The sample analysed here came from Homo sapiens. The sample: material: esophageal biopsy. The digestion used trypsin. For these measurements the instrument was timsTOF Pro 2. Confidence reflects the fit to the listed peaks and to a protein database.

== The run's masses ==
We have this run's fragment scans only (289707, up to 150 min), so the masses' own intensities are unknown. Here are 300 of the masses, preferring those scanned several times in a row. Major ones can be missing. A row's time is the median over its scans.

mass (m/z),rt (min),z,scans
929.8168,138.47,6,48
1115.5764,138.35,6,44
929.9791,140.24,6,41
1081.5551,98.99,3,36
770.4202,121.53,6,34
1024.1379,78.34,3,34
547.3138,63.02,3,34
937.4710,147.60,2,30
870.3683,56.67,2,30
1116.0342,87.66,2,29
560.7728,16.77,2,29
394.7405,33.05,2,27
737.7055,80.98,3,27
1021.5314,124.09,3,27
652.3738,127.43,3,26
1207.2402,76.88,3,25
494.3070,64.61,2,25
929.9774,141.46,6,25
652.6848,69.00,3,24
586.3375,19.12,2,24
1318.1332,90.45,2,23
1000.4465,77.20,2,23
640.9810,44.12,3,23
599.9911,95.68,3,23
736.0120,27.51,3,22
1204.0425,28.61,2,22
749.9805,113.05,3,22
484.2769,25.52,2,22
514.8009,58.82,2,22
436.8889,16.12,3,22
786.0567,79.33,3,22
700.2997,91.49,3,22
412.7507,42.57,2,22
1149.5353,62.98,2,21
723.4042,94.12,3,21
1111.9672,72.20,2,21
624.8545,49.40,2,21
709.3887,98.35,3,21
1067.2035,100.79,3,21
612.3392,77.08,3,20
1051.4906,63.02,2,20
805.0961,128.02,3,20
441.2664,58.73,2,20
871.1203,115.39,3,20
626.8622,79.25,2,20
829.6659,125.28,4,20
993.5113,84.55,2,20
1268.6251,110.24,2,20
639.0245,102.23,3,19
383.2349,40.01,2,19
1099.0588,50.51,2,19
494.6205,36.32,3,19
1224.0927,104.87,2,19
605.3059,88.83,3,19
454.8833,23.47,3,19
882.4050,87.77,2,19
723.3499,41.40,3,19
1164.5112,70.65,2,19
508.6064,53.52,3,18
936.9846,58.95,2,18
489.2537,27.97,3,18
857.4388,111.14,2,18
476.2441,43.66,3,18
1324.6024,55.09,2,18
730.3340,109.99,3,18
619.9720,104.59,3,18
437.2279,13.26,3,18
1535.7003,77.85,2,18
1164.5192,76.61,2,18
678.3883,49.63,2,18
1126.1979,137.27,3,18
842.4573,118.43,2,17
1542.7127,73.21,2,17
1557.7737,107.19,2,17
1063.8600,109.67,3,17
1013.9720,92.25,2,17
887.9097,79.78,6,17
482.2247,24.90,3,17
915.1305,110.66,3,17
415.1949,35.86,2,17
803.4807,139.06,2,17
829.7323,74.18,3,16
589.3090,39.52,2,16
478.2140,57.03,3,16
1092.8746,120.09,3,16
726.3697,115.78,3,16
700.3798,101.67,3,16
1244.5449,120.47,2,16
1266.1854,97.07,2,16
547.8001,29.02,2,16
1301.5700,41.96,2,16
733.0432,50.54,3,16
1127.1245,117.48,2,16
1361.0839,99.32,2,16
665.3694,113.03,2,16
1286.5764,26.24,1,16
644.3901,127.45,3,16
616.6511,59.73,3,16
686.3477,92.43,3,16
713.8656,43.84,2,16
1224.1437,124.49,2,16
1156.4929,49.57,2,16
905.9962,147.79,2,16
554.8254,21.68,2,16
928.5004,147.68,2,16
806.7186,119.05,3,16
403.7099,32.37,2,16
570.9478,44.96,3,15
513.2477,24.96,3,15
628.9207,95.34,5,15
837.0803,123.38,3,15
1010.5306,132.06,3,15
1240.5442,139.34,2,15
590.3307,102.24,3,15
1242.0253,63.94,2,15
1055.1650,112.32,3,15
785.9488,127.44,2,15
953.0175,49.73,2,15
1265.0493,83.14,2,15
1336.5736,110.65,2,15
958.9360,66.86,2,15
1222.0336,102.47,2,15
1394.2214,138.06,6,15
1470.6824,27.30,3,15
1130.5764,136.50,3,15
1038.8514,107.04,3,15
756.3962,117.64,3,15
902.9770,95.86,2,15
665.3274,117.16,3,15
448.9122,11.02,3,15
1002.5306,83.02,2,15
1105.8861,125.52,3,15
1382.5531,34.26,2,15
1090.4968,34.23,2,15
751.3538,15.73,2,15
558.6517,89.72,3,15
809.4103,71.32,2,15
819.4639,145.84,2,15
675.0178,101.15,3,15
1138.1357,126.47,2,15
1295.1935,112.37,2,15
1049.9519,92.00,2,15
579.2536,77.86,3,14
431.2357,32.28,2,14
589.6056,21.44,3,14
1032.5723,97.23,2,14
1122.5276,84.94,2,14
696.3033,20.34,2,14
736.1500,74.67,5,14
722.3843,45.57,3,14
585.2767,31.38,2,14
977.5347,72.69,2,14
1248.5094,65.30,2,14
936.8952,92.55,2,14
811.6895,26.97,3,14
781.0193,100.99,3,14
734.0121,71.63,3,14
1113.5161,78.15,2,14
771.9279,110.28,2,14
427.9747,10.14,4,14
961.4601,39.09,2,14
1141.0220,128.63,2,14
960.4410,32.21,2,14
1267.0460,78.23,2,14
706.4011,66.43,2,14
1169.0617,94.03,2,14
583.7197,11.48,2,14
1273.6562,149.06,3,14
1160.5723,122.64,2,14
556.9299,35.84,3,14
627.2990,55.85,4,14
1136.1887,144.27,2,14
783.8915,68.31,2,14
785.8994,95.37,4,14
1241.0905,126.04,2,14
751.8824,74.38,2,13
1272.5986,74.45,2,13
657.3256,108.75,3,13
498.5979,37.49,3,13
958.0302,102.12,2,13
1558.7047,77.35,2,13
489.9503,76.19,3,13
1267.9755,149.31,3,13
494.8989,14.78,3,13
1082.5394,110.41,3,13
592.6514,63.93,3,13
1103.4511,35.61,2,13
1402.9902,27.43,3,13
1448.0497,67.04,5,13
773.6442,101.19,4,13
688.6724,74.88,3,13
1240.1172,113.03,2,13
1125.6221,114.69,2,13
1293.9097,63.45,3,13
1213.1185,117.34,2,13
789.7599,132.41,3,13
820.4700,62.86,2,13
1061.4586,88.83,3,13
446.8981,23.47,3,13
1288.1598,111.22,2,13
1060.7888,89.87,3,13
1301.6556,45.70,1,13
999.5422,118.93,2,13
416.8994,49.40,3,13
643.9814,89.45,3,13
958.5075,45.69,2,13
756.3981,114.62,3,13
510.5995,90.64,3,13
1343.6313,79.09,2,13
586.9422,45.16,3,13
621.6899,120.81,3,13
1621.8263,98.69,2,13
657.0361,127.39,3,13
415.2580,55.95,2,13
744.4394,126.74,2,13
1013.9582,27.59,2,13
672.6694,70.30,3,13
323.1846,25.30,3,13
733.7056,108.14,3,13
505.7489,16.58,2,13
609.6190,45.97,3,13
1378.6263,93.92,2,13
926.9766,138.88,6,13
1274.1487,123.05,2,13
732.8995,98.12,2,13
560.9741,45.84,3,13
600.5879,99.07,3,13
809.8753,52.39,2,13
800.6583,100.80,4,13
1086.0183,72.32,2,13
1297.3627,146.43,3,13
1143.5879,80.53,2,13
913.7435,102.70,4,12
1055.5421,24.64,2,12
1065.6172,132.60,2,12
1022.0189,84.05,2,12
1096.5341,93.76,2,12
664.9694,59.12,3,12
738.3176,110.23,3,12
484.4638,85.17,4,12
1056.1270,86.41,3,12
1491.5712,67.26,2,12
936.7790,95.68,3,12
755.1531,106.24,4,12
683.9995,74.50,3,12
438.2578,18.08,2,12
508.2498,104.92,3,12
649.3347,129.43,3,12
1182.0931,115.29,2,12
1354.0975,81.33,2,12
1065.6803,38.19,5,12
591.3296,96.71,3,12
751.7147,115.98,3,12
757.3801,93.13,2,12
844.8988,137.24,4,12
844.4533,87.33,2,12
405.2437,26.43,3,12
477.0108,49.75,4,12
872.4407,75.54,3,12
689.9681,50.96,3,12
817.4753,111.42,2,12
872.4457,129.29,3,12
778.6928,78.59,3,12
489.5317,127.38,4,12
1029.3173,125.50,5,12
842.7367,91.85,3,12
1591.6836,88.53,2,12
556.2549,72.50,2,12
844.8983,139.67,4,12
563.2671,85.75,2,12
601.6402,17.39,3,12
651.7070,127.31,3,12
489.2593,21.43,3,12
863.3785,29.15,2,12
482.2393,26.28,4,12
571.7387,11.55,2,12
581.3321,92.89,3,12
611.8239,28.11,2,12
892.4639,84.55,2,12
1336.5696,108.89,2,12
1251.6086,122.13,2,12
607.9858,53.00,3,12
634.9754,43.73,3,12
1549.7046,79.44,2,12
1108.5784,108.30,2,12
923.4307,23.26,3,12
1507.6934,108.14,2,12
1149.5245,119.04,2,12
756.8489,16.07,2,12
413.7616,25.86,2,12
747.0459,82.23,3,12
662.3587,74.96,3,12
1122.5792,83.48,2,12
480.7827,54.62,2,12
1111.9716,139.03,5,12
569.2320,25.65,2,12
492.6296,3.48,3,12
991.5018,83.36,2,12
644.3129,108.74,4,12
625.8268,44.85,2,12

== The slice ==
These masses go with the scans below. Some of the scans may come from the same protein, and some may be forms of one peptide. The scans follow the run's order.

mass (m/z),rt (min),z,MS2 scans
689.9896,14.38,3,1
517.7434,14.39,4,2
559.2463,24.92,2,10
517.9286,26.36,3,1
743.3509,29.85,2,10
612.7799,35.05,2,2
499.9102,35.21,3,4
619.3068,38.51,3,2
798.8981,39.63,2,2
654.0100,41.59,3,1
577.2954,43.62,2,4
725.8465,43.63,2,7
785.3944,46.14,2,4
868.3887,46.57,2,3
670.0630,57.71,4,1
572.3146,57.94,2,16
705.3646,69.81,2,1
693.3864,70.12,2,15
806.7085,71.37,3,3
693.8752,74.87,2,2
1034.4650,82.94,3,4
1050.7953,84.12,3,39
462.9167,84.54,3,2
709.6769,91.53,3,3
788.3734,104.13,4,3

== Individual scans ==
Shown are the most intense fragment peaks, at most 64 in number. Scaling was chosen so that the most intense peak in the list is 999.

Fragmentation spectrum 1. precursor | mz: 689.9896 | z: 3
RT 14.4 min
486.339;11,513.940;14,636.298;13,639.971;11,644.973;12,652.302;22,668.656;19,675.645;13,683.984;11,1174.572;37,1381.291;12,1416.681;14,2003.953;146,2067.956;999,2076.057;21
Best match: HGDDLRNTKHEISEM[Oxidation]NR (confidence 60%); or something unlisted (confidence 40%)
From: Keratin, type II cytoskeletal 5 (KRT5, P13647) (or a close relative), a common contaminant, if the peptide is right
Labelled peaks: prec+ = 2067.96, b10+ = 1174.57, b11++ = 652.30, prec-CH4SO+++ = 668.66, b12+ = 1416.68, prec-H2O+++ = 683.98

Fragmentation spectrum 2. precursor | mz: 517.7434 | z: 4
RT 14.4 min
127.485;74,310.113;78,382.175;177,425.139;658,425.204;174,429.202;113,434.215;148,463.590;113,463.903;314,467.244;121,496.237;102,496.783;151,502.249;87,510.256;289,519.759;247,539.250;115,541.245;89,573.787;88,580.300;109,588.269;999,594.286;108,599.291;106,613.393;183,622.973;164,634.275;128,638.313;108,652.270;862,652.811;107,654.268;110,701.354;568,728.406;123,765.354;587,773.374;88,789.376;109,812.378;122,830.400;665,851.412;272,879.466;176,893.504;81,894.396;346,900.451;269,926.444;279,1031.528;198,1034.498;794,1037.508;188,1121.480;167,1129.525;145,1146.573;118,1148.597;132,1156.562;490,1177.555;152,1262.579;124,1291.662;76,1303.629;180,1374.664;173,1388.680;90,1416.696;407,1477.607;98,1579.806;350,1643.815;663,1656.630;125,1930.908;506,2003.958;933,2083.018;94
Best match: HGDDLRNTKHEISEM[Oxidation]NR (confidence 99%)
From: Keratin, type II cytoskeletal 5 (KRT5, P13647) (or a close relative), a common contaminant
Labelled peaks: y5-CH4SO+ = 588.27, y5+ = 652.27, y7-CH4SO+ = 830.40, y13+ = 1643.82, b4+ = 425.14, y6+ = 765.35, y6-CH4SO+ = 701.35, y16+ = 1930.91, b10-H2O+ = 1156.56, b12+ = 1416.70, y7+ = 894.40, b9-H2O++ = 510.26, b9+ = 1037.51, b11+ = 1303.63, b3+ = 310.11

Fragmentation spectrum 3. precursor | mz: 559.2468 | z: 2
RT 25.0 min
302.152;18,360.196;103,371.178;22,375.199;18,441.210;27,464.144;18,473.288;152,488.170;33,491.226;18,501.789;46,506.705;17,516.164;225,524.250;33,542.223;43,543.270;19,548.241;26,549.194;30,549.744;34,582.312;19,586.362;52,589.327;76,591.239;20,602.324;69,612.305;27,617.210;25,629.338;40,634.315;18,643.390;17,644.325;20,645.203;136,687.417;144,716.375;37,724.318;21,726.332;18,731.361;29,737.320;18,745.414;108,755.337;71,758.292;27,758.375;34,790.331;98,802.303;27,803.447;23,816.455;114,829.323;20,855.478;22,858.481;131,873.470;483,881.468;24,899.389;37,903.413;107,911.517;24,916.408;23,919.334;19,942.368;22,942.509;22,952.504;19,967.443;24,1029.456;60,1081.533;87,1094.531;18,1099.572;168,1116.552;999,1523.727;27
Best match: AQYEEIANR with an aluminium ion in place of three protons (+23.958 Da) (unlocalised) (confidence 90%)
From: Keratin, type II cytoskeletal 5 (KRT5, P13647) (or a close relative), a common contaminant
Labelled peaks: b4+ = 516.16, y4+ = 473.29, b5+ = 645.20, y3+ = 360.20, y6+ = 755.34, y5+ = 602.32, a4+ = 488.17, b6+ = 758.29, a5+ = 617.21, b7+ = 829.32, y6-H2O+ = 737.32

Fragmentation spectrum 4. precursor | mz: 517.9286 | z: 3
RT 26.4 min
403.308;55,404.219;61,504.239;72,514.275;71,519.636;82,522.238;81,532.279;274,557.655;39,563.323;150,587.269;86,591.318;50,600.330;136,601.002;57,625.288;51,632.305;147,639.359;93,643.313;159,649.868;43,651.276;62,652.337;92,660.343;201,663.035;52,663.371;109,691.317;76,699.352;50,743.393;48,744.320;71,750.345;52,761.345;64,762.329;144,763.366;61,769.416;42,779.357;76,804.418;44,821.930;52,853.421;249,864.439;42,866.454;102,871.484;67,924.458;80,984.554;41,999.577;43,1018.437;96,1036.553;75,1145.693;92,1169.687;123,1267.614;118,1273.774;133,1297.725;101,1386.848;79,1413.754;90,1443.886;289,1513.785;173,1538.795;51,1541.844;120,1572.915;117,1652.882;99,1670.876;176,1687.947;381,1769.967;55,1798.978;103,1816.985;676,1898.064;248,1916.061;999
Best match: QTKYEELQQTAGR (confidence 90%)
From: Keratin, type II cytoskeletal 5 (KRT5, P13647) (or a close relative), a common contaminant
Labelled peaks: y5+ = 532.28, y6+ = 660.34, y6-NH3+ = 643.31, b5-H2O+ = 632.31, b6-NH3+ = 762.33, b6+ = 779.36, b4-NH3+ = 504.24, y5-H2O+ = 514.28, b6-H2O+ = 761.35, y4+ = 404.22

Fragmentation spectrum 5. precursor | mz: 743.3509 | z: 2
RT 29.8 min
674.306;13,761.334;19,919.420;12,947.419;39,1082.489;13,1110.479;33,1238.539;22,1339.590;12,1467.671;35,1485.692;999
Best match: SRTEAESWYQTK (confidence 90%)
From: Keratin, type II cytoskeletal 5 (KRT5, P13647) (or a close relative), a common contaminant
Labelled peaks: prec+ = 1485.69, b8+ = 947.42, b9+ = 1110.48, b10+ = 1238.54, b7+ = 761.33, a9+ = 1082.49, b6+ = 674.31, b11+ = 1339.59, a8+ = 919.42

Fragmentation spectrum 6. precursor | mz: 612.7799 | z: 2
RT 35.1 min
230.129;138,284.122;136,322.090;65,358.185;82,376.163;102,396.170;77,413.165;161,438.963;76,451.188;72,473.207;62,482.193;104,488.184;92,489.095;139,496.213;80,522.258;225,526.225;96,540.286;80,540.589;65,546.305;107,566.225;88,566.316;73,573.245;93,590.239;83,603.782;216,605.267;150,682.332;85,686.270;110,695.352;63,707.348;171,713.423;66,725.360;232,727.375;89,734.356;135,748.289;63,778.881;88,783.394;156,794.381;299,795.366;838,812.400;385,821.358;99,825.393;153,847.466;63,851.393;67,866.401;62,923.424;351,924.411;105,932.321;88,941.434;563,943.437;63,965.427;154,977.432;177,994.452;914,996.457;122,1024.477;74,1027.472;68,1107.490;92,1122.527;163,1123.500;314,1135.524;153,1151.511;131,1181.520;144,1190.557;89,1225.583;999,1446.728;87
Best match: TEAE[Dehydrated]SWYQTK (confidence 30%); or TE[Dehydrated]AESWYQTK (confidence 5%); or T[Dehydrated]EAESWYQTK (confidence 5%); or TEAES[Dehydrated]WYQTK (confidence 5%); or something unlisted (confidence 55%)
Too few site-determining ions to place the modification firmly.
From: Keratin, type II cytoskeletal 5 (KRT5, P13647) (or a close relative), a common contaminant, if the peptide is right
Labelled peaks for the first candidate: y8+ = 994.45, y6-NH3+ = 795.37, y6+ = 812.40, y7+ = 923.42, y9+ = 1123.50, y6-H2O+ = 794.38, y5+ = 725.36, y4-NH3+ = 522.26, y8-NH3+ = 977.43, y5-H2O+ = 707.35, b4+ = 413.17, b3-H2O+ = 284.12, b6+ = 686.27, b5-H2O+ = 482.19

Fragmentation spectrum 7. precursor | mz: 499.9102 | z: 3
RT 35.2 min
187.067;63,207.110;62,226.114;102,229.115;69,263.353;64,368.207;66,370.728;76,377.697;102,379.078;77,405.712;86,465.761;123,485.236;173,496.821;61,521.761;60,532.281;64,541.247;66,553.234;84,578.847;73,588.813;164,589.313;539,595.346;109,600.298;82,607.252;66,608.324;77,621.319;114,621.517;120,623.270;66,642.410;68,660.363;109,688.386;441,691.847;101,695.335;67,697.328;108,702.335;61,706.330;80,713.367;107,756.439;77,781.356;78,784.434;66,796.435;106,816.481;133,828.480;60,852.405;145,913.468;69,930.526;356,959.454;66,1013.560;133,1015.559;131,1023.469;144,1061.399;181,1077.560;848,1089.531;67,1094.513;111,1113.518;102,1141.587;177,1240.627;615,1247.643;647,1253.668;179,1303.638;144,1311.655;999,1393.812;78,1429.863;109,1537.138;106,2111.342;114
Best match: DAAYM[Oxidation]NKVELEAK (confidence 99%)
From: Keratin, type II cytoskeletal 5 (KRT5, P13647) (or a close relative), a common contaminant
Labelled peaks: y11+ = 1311.66, y9+ = 1077.56, y10+ = 1240.63, y5+ = 589.31, y6+ = 688.39, y8+ = 930.53, y7+ = 816.48, y9-CH4SO+ = 1013.56, y8++ = 465.76, y12++ = 691.85

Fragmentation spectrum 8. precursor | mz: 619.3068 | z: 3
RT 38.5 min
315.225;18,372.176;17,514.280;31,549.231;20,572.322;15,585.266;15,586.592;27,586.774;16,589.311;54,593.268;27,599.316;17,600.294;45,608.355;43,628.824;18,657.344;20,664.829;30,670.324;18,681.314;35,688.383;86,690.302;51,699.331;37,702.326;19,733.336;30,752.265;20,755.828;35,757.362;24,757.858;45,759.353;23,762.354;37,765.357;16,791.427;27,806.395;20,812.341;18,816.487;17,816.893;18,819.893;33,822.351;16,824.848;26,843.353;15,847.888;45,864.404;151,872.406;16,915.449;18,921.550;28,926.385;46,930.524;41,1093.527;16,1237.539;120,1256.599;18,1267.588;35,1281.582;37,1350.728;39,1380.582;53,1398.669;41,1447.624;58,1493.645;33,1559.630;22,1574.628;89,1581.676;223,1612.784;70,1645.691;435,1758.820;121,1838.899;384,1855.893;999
Compared with scan 7, the neutral mass is about 358.19 Da heavier. The peaks in common include that scan's y5+, y6+, y7+ and y8+.
Best match: KDVDAAYM[Dioxidation]NKVELEAK (confidence 90%)
From: Keratin, type II cytoskeletal 5 (KRT5, P13647) (or a close relative), a common contaminant
Labelled peaks: prec+ = 1855.89, y15++ = 864.40, y6+ = 688.38, y14+ = 1612.78, y5+ = 589.31, b12-NH3++ = 690.30, b8+ = 926.39, b6+ = 600.29, y12+ = 1398.67, y8+ = 930.52, b11+ = 1267.59, b14++ = 819.89, y13++ = 757.36, y10++ = 628.82, y10+ = 1256.60, y7+ = 816.49, y9+ = 1093.53

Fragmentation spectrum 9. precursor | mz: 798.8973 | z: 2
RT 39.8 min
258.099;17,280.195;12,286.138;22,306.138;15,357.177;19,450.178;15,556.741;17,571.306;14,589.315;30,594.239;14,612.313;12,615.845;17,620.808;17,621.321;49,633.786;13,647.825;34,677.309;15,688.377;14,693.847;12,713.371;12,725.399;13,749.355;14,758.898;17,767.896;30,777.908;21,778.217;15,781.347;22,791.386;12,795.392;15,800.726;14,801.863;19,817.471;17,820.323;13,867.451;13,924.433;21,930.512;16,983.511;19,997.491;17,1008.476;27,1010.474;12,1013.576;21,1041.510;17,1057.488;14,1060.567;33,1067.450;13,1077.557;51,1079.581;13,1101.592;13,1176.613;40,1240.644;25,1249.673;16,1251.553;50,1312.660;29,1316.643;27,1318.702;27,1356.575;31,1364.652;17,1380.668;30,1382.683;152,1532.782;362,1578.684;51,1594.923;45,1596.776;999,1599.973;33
Against scan 7, this peptide measures about 99.07 Da heavier. Shared peaks include that scan's y5+, y6+, y8+, y9+ and y10+.
Best match: VDAAYM[Oxidation]NKVELEAK (confidence 99%)
From: Keratin, type II cytoskeletal 5 (KRT5, P13647) (or a close relative), a common contaminant
Labelled peaks: prec+ = 1596.78, y12+ = 1382.68, y9+ = 1077.56, y10-CH4SO+ = 1176.61, y11-NH3++ = 647.83, y5+ = 589.32, b9+ = 1008.48, y10+ = 1240.64, b3+ = 286.14, b4+ = 357.18, y12-H2O+ = 1364.65, y10++ = 620.81, y8+ = 930.51, y6+ = 688.38, y13++ = 749.36, y5-H2O+ = 571.31, y10-NH3++ = 612.31

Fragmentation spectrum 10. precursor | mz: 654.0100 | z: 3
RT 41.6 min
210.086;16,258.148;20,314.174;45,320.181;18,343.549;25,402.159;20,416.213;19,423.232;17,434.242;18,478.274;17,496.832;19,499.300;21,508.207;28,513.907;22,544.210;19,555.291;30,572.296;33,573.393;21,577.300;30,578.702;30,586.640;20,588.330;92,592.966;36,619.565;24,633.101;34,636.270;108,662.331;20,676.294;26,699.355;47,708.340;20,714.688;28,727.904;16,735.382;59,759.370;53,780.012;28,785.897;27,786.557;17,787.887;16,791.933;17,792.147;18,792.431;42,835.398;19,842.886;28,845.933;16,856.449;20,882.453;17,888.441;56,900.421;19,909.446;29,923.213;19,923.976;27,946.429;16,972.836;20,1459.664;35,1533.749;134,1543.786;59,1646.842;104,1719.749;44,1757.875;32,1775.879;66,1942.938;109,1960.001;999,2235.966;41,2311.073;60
Best match: LAELEEALQKAKQDM[Oxidation]AR (confidence 90%)
From: Keratin, type II cytoskeletal 5 (KRT5, P13647) (or a close relative), a common contaminant
Labelled peaks: prec+ = 1960.00, y13+ = 1533.75, y5+ = 636.27, y14+ = 1646.84, y15+ = 1775.88, y15++ = 888.44, b3+ = 314.17, y15-H2O+ = 1757.88, y4+ = 508.21, y16++ = 923.98, y15-CH4SO++ = 856.45, y7+ = 835.40

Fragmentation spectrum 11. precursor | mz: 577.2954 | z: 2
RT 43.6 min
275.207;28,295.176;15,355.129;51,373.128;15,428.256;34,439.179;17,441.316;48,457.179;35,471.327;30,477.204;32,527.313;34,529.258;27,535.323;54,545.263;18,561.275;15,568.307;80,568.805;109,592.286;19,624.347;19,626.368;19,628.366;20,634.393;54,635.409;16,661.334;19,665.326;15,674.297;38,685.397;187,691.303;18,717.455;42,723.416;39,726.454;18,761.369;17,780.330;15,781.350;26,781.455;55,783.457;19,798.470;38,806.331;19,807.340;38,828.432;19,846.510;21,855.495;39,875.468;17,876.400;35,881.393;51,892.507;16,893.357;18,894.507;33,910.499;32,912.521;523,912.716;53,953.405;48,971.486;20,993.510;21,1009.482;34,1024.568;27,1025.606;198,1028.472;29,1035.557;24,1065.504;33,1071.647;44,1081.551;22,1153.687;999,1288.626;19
Best match: ENEFVM[Oxidation]LKK (confidence 90%)
From: Keratin, type II cytoskeletal 5 (KRT5, P13647) (or a close relative), a common contaminant
Labelled peaks: y6+ = 781.46, y5+ = 634.39, y4+ = 535.32, b3-H2O+ = 355.13, y6-CH4SO+ = 717.46, y7+ = 910.50, y4-CH4SO+ = 471.33, y2+ = 275.21, y7-H2O+ = 892.51, b3+ = 373.13

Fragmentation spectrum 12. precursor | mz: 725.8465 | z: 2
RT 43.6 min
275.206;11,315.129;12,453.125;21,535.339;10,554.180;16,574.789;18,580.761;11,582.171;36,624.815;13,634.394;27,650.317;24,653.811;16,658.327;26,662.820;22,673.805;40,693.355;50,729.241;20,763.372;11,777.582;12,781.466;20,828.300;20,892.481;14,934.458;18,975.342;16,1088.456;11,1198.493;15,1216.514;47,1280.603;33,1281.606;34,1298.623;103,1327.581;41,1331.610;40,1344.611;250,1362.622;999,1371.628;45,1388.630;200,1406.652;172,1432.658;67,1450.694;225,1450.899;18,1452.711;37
Best match: TTAENEFVM[Oxidation]LKK with an aluminium ion in place of three protons (+23.958 Da); the site is not settled (confidence 40%); or something unlisted (confidence 60%)
From: Keratin, type II cytoskeletal 5 (KRT5, P13647) (or a close relative), a common contaminant, if the peptide is right
Labelled peaks: y11-H2O+ = 1331.61, y5+ = 634.39, y6+ = 781.47, y7+ = 934.46, y2+ = 275.21, y9-NH3++ = 580.76

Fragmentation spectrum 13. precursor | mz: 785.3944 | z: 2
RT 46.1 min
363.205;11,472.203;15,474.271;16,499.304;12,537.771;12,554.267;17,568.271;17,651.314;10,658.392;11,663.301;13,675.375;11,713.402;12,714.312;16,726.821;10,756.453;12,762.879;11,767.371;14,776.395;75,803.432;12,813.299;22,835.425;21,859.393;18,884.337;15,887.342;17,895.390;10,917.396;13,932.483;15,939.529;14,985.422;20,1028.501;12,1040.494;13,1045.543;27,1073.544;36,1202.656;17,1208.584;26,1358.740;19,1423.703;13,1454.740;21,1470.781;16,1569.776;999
Best match: LLREYQELM[Dioxidation]NTK (confidence 35%); or something unlisted (confidence 65%)
From: Keratin, type II cytoskeletal 5 (KRT5, P13647) (or a close relative), a common contaminant, if the peptide is right
Labelled peaks: prec+ = 1569.78, prec-H2O++ = 776.40, b8+ = 1045.54, b9+ = 1208.58, b7+ = 932.48, y6+ = 767.37, b11+ = 1423.70, y10-H2O++ = 663.30, b6+ = 803.43, b5+ = 675.38

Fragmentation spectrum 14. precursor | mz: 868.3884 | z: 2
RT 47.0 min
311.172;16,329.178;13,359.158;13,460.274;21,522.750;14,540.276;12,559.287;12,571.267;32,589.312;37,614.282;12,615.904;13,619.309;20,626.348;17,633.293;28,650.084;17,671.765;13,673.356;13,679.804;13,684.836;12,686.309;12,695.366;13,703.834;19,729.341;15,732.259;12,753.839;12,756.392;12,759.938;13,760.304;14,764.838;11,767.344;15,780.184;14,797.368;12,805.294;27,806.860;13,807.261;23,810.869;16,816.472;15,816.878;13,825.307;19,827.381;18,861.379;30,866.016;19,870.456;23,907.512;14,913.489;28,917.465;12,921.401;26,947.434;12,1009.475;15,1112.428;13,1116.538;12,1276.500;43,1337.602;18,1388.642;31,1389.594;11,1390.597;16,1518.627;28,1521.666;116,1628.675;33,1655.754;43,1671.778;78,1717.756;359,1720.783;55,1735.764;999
Best match: DVDAAYM[Oxidation]NKVELEAK with an aluminium ion in place of three protons (+23.958 Da) (unlocalised) (confidence 40%); or something unlisted (confidence 60%)
From: Keratin, type II cytoskeletal 5 (KRT5, P13647) (or a close relative), a common contaminant, if the peptide is right
Labelled peaks: prec+ = 1735.76, y13+ = 1521.67, b11+ = 1276.50, y5+ = 589.31, b13+ = 1518.63, y8-NH3+ = 913.49, y4+ = 460.27, y14++ = 810.87, b12+ M+1 = 1390.60, y7+ = 816.47, y3-H2O+ = 329.18, b12+ = 1389.59

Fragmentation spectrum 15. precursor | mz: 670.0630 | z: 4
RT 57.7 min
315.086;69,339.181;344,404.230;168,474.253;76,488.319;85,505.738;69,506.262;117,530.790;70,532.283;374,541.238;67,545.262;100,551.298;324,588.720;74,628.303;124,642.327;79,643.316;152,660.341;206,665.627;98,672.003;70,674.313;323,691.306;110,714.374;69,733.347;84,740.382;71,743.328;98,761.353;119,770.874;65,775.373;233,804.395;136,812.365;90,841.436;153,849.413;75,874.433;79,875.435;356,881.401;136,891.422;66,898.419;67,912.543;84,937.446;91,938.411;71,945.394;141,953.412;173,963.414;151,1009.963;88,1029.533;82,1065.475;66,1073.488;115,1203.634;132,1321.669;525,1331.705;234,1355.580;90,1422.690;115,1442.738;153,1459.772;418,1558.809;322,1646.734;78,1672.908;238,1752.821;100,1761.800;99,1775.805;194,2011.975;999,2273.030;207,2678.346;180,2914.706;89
Best match: SRTEAESW[Oxidation]YQTKYEELQQTAGR (confidence 40%); or something unlisted (confidence 60%)
From: Keratin, type II cytoskeletal 5 (KRT5, P13647) (or a close relative), a common contaminant, if the peptide is right
Labelled peaks: y5+ = 532.28, b6+ = 674.31, y6+ = 660.34, b14+ = 1775.81, y4+ = 404.23, y6-NH3+ = 643.32, b8+ = 963.41, b8-H2O+ = 945.39, b7+ = 761.35, b17++ = 1073.49, b5+ = 545.26, b7-H2O+ = 743.33, b11+ = 1355.58, b12-H2O++ = 733.35, y6-H2O+ = 642.33, b13+ = 1646.73, y14-NH3++ = 849.41

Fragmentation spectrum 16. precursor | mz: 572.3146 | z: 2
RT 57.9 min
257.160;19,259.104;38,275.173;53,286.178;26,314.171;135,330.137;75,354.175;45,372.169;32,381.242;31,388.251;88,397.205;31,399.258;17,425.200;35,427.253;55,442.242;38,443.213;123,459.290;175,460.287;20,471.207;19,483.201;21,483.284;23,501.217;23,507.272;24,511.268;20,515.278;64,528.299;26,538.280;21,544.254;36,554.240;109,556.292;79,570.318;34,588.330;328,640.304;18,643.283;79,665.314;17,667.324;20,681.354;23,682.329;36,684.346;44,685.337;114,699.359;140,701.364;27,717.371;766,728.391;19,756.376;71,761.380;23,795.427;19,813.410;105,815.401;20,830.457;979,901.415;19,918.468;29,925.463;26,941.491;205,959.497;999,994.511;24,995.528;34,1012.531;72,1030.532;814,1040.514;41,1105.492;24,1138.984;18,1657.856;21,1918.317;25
Relative to scan 10, the neutral mass is about 816.39 Da lighter. Recurring here: scan 10's b3+. Moved by the same mass: scan 10's y13+ to 717.37 (y6+ here), y14+ to 830.46 (y7+ here), y15+ to 959.50 (y8+ here).
Best match: LAELEEALQK (confidence 99%)
From: Keratin, type II cytoskeletal 5 (KRT5, P13647) (or a close relative), a common contaminant
Labelled peaks: y8+ = 959.50, y7+ = 830.46, y9+ = 1030.53, y6+ = 717.37, y5+ = 588.33, y8-H2O+ = 941.49, y4+ = 459.29, y6-H2O+ = 699.36, b3+ = 314.17, internal-AELE = 443.21, b6+ = 685.34, y3+ = 388.25, b5+ = 556.29, y9-H2O+ = 1012.53, b7+ = 756.38, b4+ = 427.25, y2+ = 275.17, y5-H2O+ = 570.32, a5+ = 528.30, a3+ = 286.18, internal-ELEE = 501.22, b5-H2O+ = 538.28, b6-H2O+ = 667.32, y2-H2O+ = 257.16, a4+ = 399.26

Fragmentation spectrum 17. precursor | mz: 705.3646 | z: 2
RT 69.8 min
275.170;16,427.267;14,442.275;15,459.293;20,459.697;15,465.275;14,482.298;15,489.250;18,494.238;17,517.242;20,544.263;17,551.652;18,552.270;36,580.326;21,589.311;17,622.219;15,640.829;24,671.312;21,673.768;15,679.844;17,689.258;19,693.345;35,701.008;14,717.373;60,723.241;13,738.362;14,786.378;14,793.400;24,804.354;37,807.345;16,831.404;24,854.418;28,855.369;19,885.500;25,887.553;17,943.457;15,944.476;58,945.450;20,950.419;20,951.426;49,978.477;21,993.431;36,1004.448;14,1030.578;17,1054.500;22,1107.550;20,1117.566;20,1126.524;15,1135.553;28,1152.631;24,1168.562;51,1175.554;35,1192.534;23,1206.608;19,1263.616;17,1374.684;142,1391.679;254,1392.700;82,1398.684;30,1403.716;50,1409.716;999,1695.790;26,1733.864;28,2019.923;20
Best match: NKLAELEEALQK with an aluminium ion in place of three protons (+23.958 Da) (unlocalised) (confidence 40%); or something unlisted (confidence 60%)
From: Keratin, type II cytoskeletal 5 (KRT5, P13647) (or a close relative), a common contaminant, if the peptide is right
Labelled peaks: prec+ = 1409.72, y6+ = 717.37, b8+ = 951.43, b6+ = 693.35, b10+ = 1135.55, y9+ = 1054.50, y4+ = 459.29, b10-H2O+ = 1117.57, b11+ = 1263.62, y2+ = 275.17, b9-H2O+ = 1004.45, b4+ = 427.27

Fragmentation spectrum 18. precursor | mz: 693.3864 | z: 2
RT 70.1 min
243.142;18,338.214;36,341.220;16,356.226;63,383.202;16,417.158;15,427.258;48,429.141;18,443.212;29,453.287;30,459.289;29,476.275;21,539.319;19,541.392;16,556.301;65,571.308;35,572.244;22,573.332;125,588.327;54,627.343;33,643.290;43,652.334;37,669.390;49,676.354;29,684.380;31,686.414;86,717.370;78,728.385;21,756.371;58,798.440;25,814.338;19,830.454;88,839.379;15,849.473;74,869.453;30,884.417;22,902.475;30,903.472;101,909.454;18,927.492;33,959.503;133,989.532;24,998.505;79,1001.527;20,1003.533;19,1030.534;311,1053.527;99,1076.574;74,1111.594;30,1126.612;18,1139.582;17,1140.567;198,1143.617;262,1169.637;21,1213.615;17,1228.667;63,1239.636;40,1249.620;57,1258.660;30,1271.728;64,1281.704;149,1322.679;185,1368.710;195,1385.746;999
Relative to scan 16, the neutral mass is about 242.14 Da heavier. The peaks in common include that scan's y4+, y5+, y6+, y7+, y8+ and y9+. Shifted by that mass: that scan's b3+ to 556.30 (b5+ here), b4+ to 669.39 (b6+ here), b5+ to 798.44 (b7+ here), b6+ to 927.49 (b8+ here), b7+ to 998.51 (b9+ here).
Best match: NKLAELEEALQK (confidence 99%)
From: Keratin, type II cytoskeletal 5 (KRT5, P13647) (or a close relative), a common contaminant
Labelled peaks: prec+ = 1385.75, y9+ = 1030.53, y10+ = 1143.62, y8+ = 959.50, y7+ = 830.45, b9+ = 998.51, y6+ = 717.37, b5+ = 556.30, y11+ = 1271.73, b3+ = 356.23, y5+ = 588.33, b6+ = 669.39, b4+ = 427.26, b11+ = 1239.64, b3-H2O+ = 338.21, y5-NH3+ = 571.31, y11-H2O++ = 627.34, b8+ = 927.49, prec-H2O++ = 684.38, b10+ = 1111.59, internal-AELE = 443.21, y4+ = 459.29, b7+ = 798.44, b8-H2O+ = 909.45, y10-NH3+ = 1126.61, b2+ = 243.14

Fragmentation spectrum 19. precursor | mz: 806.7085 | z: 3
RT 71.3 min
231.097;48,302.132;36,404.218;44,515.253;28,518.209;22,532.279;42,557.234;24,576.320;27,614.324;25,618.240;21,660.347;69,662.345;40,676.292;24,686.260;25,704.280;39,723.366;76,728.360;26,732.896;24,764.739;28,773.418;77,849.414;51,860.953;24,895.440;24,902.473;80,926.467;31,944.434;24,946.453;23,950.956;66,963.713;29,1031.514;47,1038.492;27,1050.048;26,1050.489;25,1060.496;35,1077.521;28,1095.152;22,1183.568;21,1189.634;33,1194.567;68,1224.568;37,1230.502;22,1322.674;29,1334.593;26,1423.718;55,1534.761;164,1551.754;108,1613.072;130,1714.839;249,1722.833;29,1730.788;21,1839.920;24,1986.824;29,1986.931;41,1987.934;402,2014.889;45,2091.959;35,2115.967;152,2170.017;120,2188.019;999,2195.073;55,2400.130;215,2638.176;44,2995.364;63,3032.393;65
Against scan 4, the neutral mass is about 866.34 Da heavier. Shared peaks include that scan's y4+, y5+ and y6+.
Best match: TEAESWYQTKYEELQQTAGR (confidence 99%)
From: Keratin, type II cytoskeletal 5 (KRT5, P13647) (or a close relative), a common contaminant
Labelled peaks: y18+ = 2188.02, y16+ = 1987.93, y14+ = 1714.84, y13-NH3+ = 1534.76, b17+ = 2115.97, y18-H2O+ = 2170.02, y13+ = 1551.75, y8+ = 902.47, y7+ = 773.42, y6+ = 660.35, y10+ = 1194.57, y15++ = 950.96, y12+ = 1423.72, y14-NH3++ = 849.41, b2+ = 231.10, y9+ = 1031.51, b16+ = 2014.89, y4+ = 404.22, y5+ = 532.28, b6+ = 704.28, b10+ = 1224.57, b3+ = 302.13, y11+ = 1322.67, y5-NH3+ = 515.25, y17-NH3++ = 1050.49, a6+ = 676.29, b5+ = 518.21

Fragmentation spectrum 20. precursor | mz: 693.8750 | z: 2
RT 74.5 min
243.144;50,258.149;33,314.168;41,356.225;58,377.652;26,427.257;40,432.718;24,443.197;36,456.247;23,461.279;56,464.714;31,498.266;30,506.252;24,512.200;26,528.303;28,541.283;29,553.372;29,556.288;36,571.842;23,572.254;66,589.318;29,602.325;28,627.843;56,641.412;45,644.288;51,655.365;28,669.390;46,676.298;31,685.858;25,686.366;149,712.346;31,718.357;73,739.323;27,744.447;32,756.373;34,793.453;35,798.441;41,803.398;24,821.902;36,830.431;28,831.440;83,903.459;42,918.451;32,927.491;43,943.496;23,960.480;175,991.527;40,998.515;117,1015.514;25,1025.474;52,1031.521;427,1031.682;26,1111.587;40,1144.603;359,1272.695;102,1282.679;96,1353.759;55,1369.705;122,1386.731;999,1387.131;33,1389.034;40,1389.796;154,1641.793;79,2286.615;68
Compared with scan 18, this peptide measures about 0.98 Da heavier. Recurring here: that scan's b2+, b3+, b4+, b6+, b7+, b9+ and b10+. Moved by the same mass: that scan's y5+ to 589.32, y6+ to 718.36, y7+ to 831.44, y8+ to 960.48, y9+ to 1031.52.
Best match: NKLAELEEALQ[Deamidated]K (confidence 99%)
From: Keratin, type II cytoskeletal 5 (KRT5, P13647) (or a close relative), a common contaminant
Labelled peaks: prec+ = 1386.73, y9+ = 1031.52, y10+ = 1144.60, y8+ = 960.48, b9+ = 998.52, y11+ = 1272.70, y7+ = 831.44, y6+ = 718.36, b3+ = 356.23, y11-H2O++ = 627.84, b2+ = 243.14, b6+ = 669.39, internal-LAE = 314.17, b7+ = 798.44, b4+ = 427.26, b10+ = 1111.59, y5+ = 589.32

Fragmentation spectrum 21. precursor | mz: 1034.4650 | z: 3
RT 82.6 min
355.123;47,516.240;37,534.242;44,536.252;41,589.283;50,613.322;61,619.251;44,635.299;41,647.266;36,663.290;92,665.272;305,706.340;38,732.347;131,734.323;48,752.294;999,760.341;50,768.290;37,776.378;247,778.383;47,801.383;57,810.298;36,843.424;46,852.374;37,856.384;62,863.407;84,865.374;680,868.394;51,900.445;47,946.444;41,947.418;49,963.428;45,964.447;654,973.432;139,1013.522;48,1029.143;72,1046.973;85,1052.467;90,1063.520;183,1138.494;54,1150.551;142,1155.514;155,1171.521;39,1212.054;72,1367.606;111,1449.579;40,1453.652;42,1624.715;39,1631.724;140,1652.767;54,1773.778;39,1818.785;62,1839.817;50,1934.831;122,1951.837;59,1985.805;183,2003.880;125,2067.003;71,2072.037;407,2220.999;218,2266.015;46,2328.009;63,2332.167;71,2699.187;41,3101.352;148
Best match: MFFDAELSQ[Ammonia-loss]MQTHVSDTSVVLSM[Oxidation]DNNR (confidence 15%); or MFFDAELSQMQ[Ammonia-loss]THVSDTSVVLSM[Oxidation]DNNR (confidence 15%); or something unlisted (confidence 70%)
Too few site-determining ions to place the modification firmly.
From: Keratin, type II cytoskeletal 5 (KRT5, P13647) (or a close relative), a common contaminant, if the peptide is right
Labelled peaks for the first candidate: y6+ = 752.29, y7+ = 865.37, y8+ = 964.45, y5+ = 665.27, y9+ = 1063.52, prec+ = 3101.35, y10+ = 1150.55, b17-NH3+ = 1934.83, b17+ = 1951.84, y7-CH4SO+ = 801.38, y8-NH3+ = 947.42, y13+ = 1453.65, y8-H2O+ = 946.44, b24+ = 2699.19, y16-NH3+ = 1773.78, y5-H2O+ = 647.27

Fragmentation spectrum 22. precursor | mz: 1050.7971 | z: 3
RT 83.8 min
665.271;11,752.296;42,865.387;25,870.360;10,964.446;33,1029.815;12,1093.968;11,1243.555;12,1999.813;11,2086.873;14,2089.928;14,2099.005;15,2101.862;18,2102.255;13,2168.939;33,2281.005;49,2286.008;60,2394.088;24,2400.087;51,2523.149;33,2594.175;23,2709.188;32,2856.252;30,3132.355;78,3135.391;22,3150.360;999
Best match: MFFDAELSQM[Dioxidation]QTHVSDTSVVLSM[Oxidation]DNNR (confidence 40%); or something unlisted (confidence 60%)
From: Keratin, type II cytoskeletal 5 (KRT5, P13647) (or a close relative), a common contaminant, if the peptide is right
Labelled peaks: prec+ = 3150.36, b20+ = 2286.01, y6+ = 752.30, b19-H2O+ = 2168.94, y8+ = 964.45, y7+ = 865.39, b22++ = 1243.56, y5+ = 665.27, b19++ = 1093.97

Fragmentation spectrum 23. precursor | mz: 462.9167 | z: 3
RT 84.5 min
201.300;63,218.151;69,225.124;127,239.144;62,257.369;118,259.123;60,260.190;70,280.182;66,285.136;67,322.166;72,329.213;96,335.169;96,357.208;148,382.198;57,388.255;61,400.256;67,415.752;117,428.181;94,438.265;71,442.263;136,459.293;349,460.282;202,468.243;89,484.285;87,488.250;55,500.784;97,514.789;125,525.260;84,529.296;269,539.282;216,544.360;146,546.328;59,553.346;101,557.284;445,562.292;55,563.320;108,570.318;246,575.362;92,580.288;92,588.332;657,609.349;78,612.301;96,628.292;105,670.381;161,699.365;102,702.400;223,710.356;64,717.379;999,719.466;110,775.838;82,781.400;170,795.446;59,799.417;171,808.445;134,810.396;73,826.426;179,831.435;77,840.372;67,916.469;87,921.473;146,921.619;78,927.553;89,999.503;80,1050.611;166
Against scan 18, this peptide measures about 0.97 Da heavier. Recurring here: that scan's y4+, y5+ and y6+. Shifted by that mass: that scan's b5+ to 557.28, b7+ to 799.42.
Best match: N[Deamidated]KLAELEEALQK (confidence 98%)
From: Keratin, type II cytoskeletal 5 (KRT5, P13647) (or a close relative), a common contaminant
Labelled peaks: y6+ = 717.38, y5+ = 588.33, b5+ = 557.28, y4+ = 459.29, a5+ = 529.30, y5-H2O+ = 570.32, b5-H2O+ = 539.28, b7+ = 799.42, b7-H2O+ = 781.40, b6+ = 670.38, b3+ = 357.21, y4-NH3+ = 442.26, y10-H2O++ = 563.32, y6-H2O+ = 699.37, b11-NH3++ = 612.30, a3+ = 329.21, b9+ = 999.50, y3+ = 388.26

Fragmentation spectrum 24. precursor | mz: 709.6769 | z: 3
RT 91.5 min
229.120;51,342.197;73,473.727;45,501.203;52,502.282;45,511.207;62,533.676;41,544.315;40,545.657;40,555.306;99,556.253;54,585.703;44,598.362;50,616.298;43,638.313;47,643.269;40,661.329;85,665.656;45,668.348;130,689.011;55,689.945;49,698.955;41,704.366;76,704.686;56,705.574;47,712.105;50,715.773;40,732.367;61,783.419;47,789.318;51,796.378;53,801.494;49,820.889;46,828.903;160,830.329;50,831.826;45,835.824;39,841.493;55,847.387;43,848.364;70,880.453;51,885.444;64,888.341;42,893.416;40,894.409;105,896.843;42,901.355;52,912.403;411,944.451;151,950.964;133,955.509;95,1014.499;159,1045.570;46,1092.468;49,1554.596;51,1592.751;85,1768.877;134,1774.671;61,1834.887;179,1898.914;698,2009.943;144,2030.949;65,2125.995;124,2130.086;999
Best match: VELEAKVDALM[Oxidation]DEINFM[Oxidation]K (confidence 90%)
From: Keratin, type II cytoskeletal 5 (KRT5, P13647) (or a close relative), a common contaminant
Labelled peaks: y16+ = 1898.91, y7+ = 912.40, y14++ = 828.90, y17++ = 1014.50, y17-H2O+ = 2009.94, y5+ = 668.35, y7-H2O+ = 894.41, b9+ = 955.51, b3+ = 342.20, b2+ = 229.12, y15++ = 893.42

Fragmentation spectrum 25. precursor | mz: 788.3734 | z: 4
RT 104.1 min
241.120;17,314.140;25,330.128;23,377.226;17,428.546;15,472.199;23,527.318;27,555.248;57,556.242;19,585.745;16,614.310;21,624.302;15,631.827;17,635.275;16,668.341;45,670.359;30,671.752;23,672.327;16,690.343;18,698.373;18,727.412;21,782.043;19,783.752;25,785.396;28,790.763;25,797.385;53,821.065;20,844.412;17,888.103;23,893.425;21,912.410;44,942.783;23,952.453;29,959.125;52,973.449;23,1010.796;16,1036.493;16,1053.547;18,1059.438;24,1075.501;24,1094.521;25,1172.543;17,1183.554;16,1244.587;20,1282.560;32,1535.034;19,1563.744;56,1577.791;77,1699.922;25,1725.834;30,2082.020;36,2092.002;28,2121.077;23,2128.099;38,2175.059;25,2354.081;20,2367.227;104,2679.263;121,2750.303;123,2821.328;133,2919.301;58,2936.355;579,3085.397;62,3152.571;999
Best match: DVDAAYM[Dioxidation]NKVELEAKVDALMDEINFM[Oxidation]K (confidence 25%); or DVDAAYMNKVELEAKVDALM[Dioxidation]DEINFM[Oxidation]K (confidence 10%); or something unlisted (confidence 65%)
Too few site-determining ions to place the modification firmly.
From: Keratin, type II cytoskeletal 5 (KRT5, P13647) (or a close relative), a common contaminant, if the peptide is right
Labelled peaks for the first candidate: y25+ = 2936.36, y24+ = 2821.33, y23+ = 2750.30, y22+ = 2679.26, y6+ = 797.39, y5+ = 668.34, y7+ = 912.41, b5+ = 472.20, b3+ = 330.13, b21+ = 2354.08

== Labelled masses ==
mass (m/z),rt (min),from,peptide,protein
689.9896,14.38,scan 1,HGDDLRNTKHEISEM[Oxidation]NR (uncertain),"KRT5 (or a close relative), a contaminant, if the peptide is right"
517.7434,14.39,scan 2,HGDDLRNTKHEISEM[Oxidation]NR,"KRT5 (or a close relative), a contaminant"
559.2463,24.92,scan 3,AQYEEIANR with an aluminium ion in place of three protons (+23.958 Da) (unlocalised),"KRT5 (or a close relative), a contaminant"
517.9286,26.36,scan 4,QTKYEELQQTAGR,"KRT5 (or a close relative), a contaminant"
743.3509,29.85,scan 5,SRTEAESWYQTK,"KRT5 (or a close relative), a contaminant"
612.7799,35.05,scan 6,TEAE[Dehydrated]SWYQTK (only a guess),"KRT5 (or a close relative), a contaminant, if the peptide is right"
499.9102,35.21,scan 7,DAAYM[Oxidation]NKVELEAK,"KRT5 (or a close relative), a contaminant"
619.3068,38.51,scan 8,KDVDAAYM[Dioxidation]NKVELEAK,"KRT5 (or a close relative), a contaminant"
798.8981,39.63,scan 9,VDAAYM[Oxidation]NKVELEAK,"KRT5 (or a close relative), a contaminant"
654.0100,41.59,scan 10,LAELEEALQKAKQDM[Oxidation]AR,"KRT5 (or a close relative), a contaminant"
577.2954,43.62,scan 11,ENEFVM[Oxidation]LKK,"KRT5 (or a close relative), a contaminant"
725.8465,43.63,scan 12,TTAENEFVM[Oxidation]LKK + an aluminium ion in place of three protons (+23.958 Da) (site open) (only a guess),"KRT5 (or a close relative), a contaminant, if the peptide is right"
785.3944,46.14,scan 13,LLREYQELM[Dioxidation]NTK (only a guess),"KRT5 (or a close relative), a contaminant, if the peptide is right"
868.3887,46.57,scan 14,"DVDAAYM[Oxidation]NKVELEAK, carrying an aluminium ion in place of three protons (+23.958 Da) at an undetermined site (only a guess)","KRT5 (or a close relative), a contaminant, if the peptide is right"
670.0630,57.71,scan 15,SRTEAESW[Oxidation]YQTKYEELQQTAGR (only a guess),"KRT5 (or a close relative), a contaminant, if the peptide is right"
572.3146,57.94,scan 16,LAELEEALQK,"KRT5 (or a close relative), a contaminant"
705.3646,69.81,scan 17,"NKLAELEEALQK plus an aluminium ion in place of three protons (+23.958 Da), site not determined (only a guess)","KRT5 (or a close relative), a contaminant, if the peptide is right"
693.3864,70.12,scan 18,NKLAELEEALQK,"KRT5 (or a close relative), a contaminant"
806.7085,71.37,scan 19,TEAESWYQTKYEELQQTAGR,"KRT5 (or a close relative), a contaminant"
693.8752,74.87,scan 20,NKLAELEEALQ[Deamidated]K,"KRT5 (or a close relative), a contaminant"
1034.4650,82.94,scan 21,MFFDAELSQ[Ammonia-loss]MQTHVSDTSVVLSM[Oxidation]DNNR (only a guess),"KRT5 (or a close relative), a contaminant, if the peptide is right"
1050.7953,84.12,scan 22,MFFDAELSQM[Dioxidation]QTHVSDTSVVLSM[Oxidation]DNNR (only a guess),"KRT5 (or a close relative), a contaminant, if the peptide is right"
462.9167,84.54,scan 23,N[Deamidated]KLAELEEALQK,"KRT5 (or a close relative), a contaminant"
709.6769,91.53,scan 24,VELEAKVDALM[Oxidation]DEINFM[Oxidation]K,"KRT5 (or a close relative), a contaminant"
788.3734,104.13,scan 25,DVDAAYM[Dioxidation]NKVELEAKVDALMDEINFM[Oxidation]K (only a guess),"KRT5 (or a close relative), a contaminant, if the peptide is right"

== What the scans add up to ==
- Scans 2, 3, 4, 5, 7, 8, 9, 10, 11, 16, 18, 19, 20, 23 and 24: 13 peptides of Keratin, type II cytoskeletal 5 (KRT5, P13647), a common contaminant. These scans cover residues 269-304, 344-391 and 430-448 of its 590 residues. 3 of the peptides could also come from a close relative. Scans 1, 6, 12, 13, 14, 15, 17, 21, 22 and 25 may belong here too.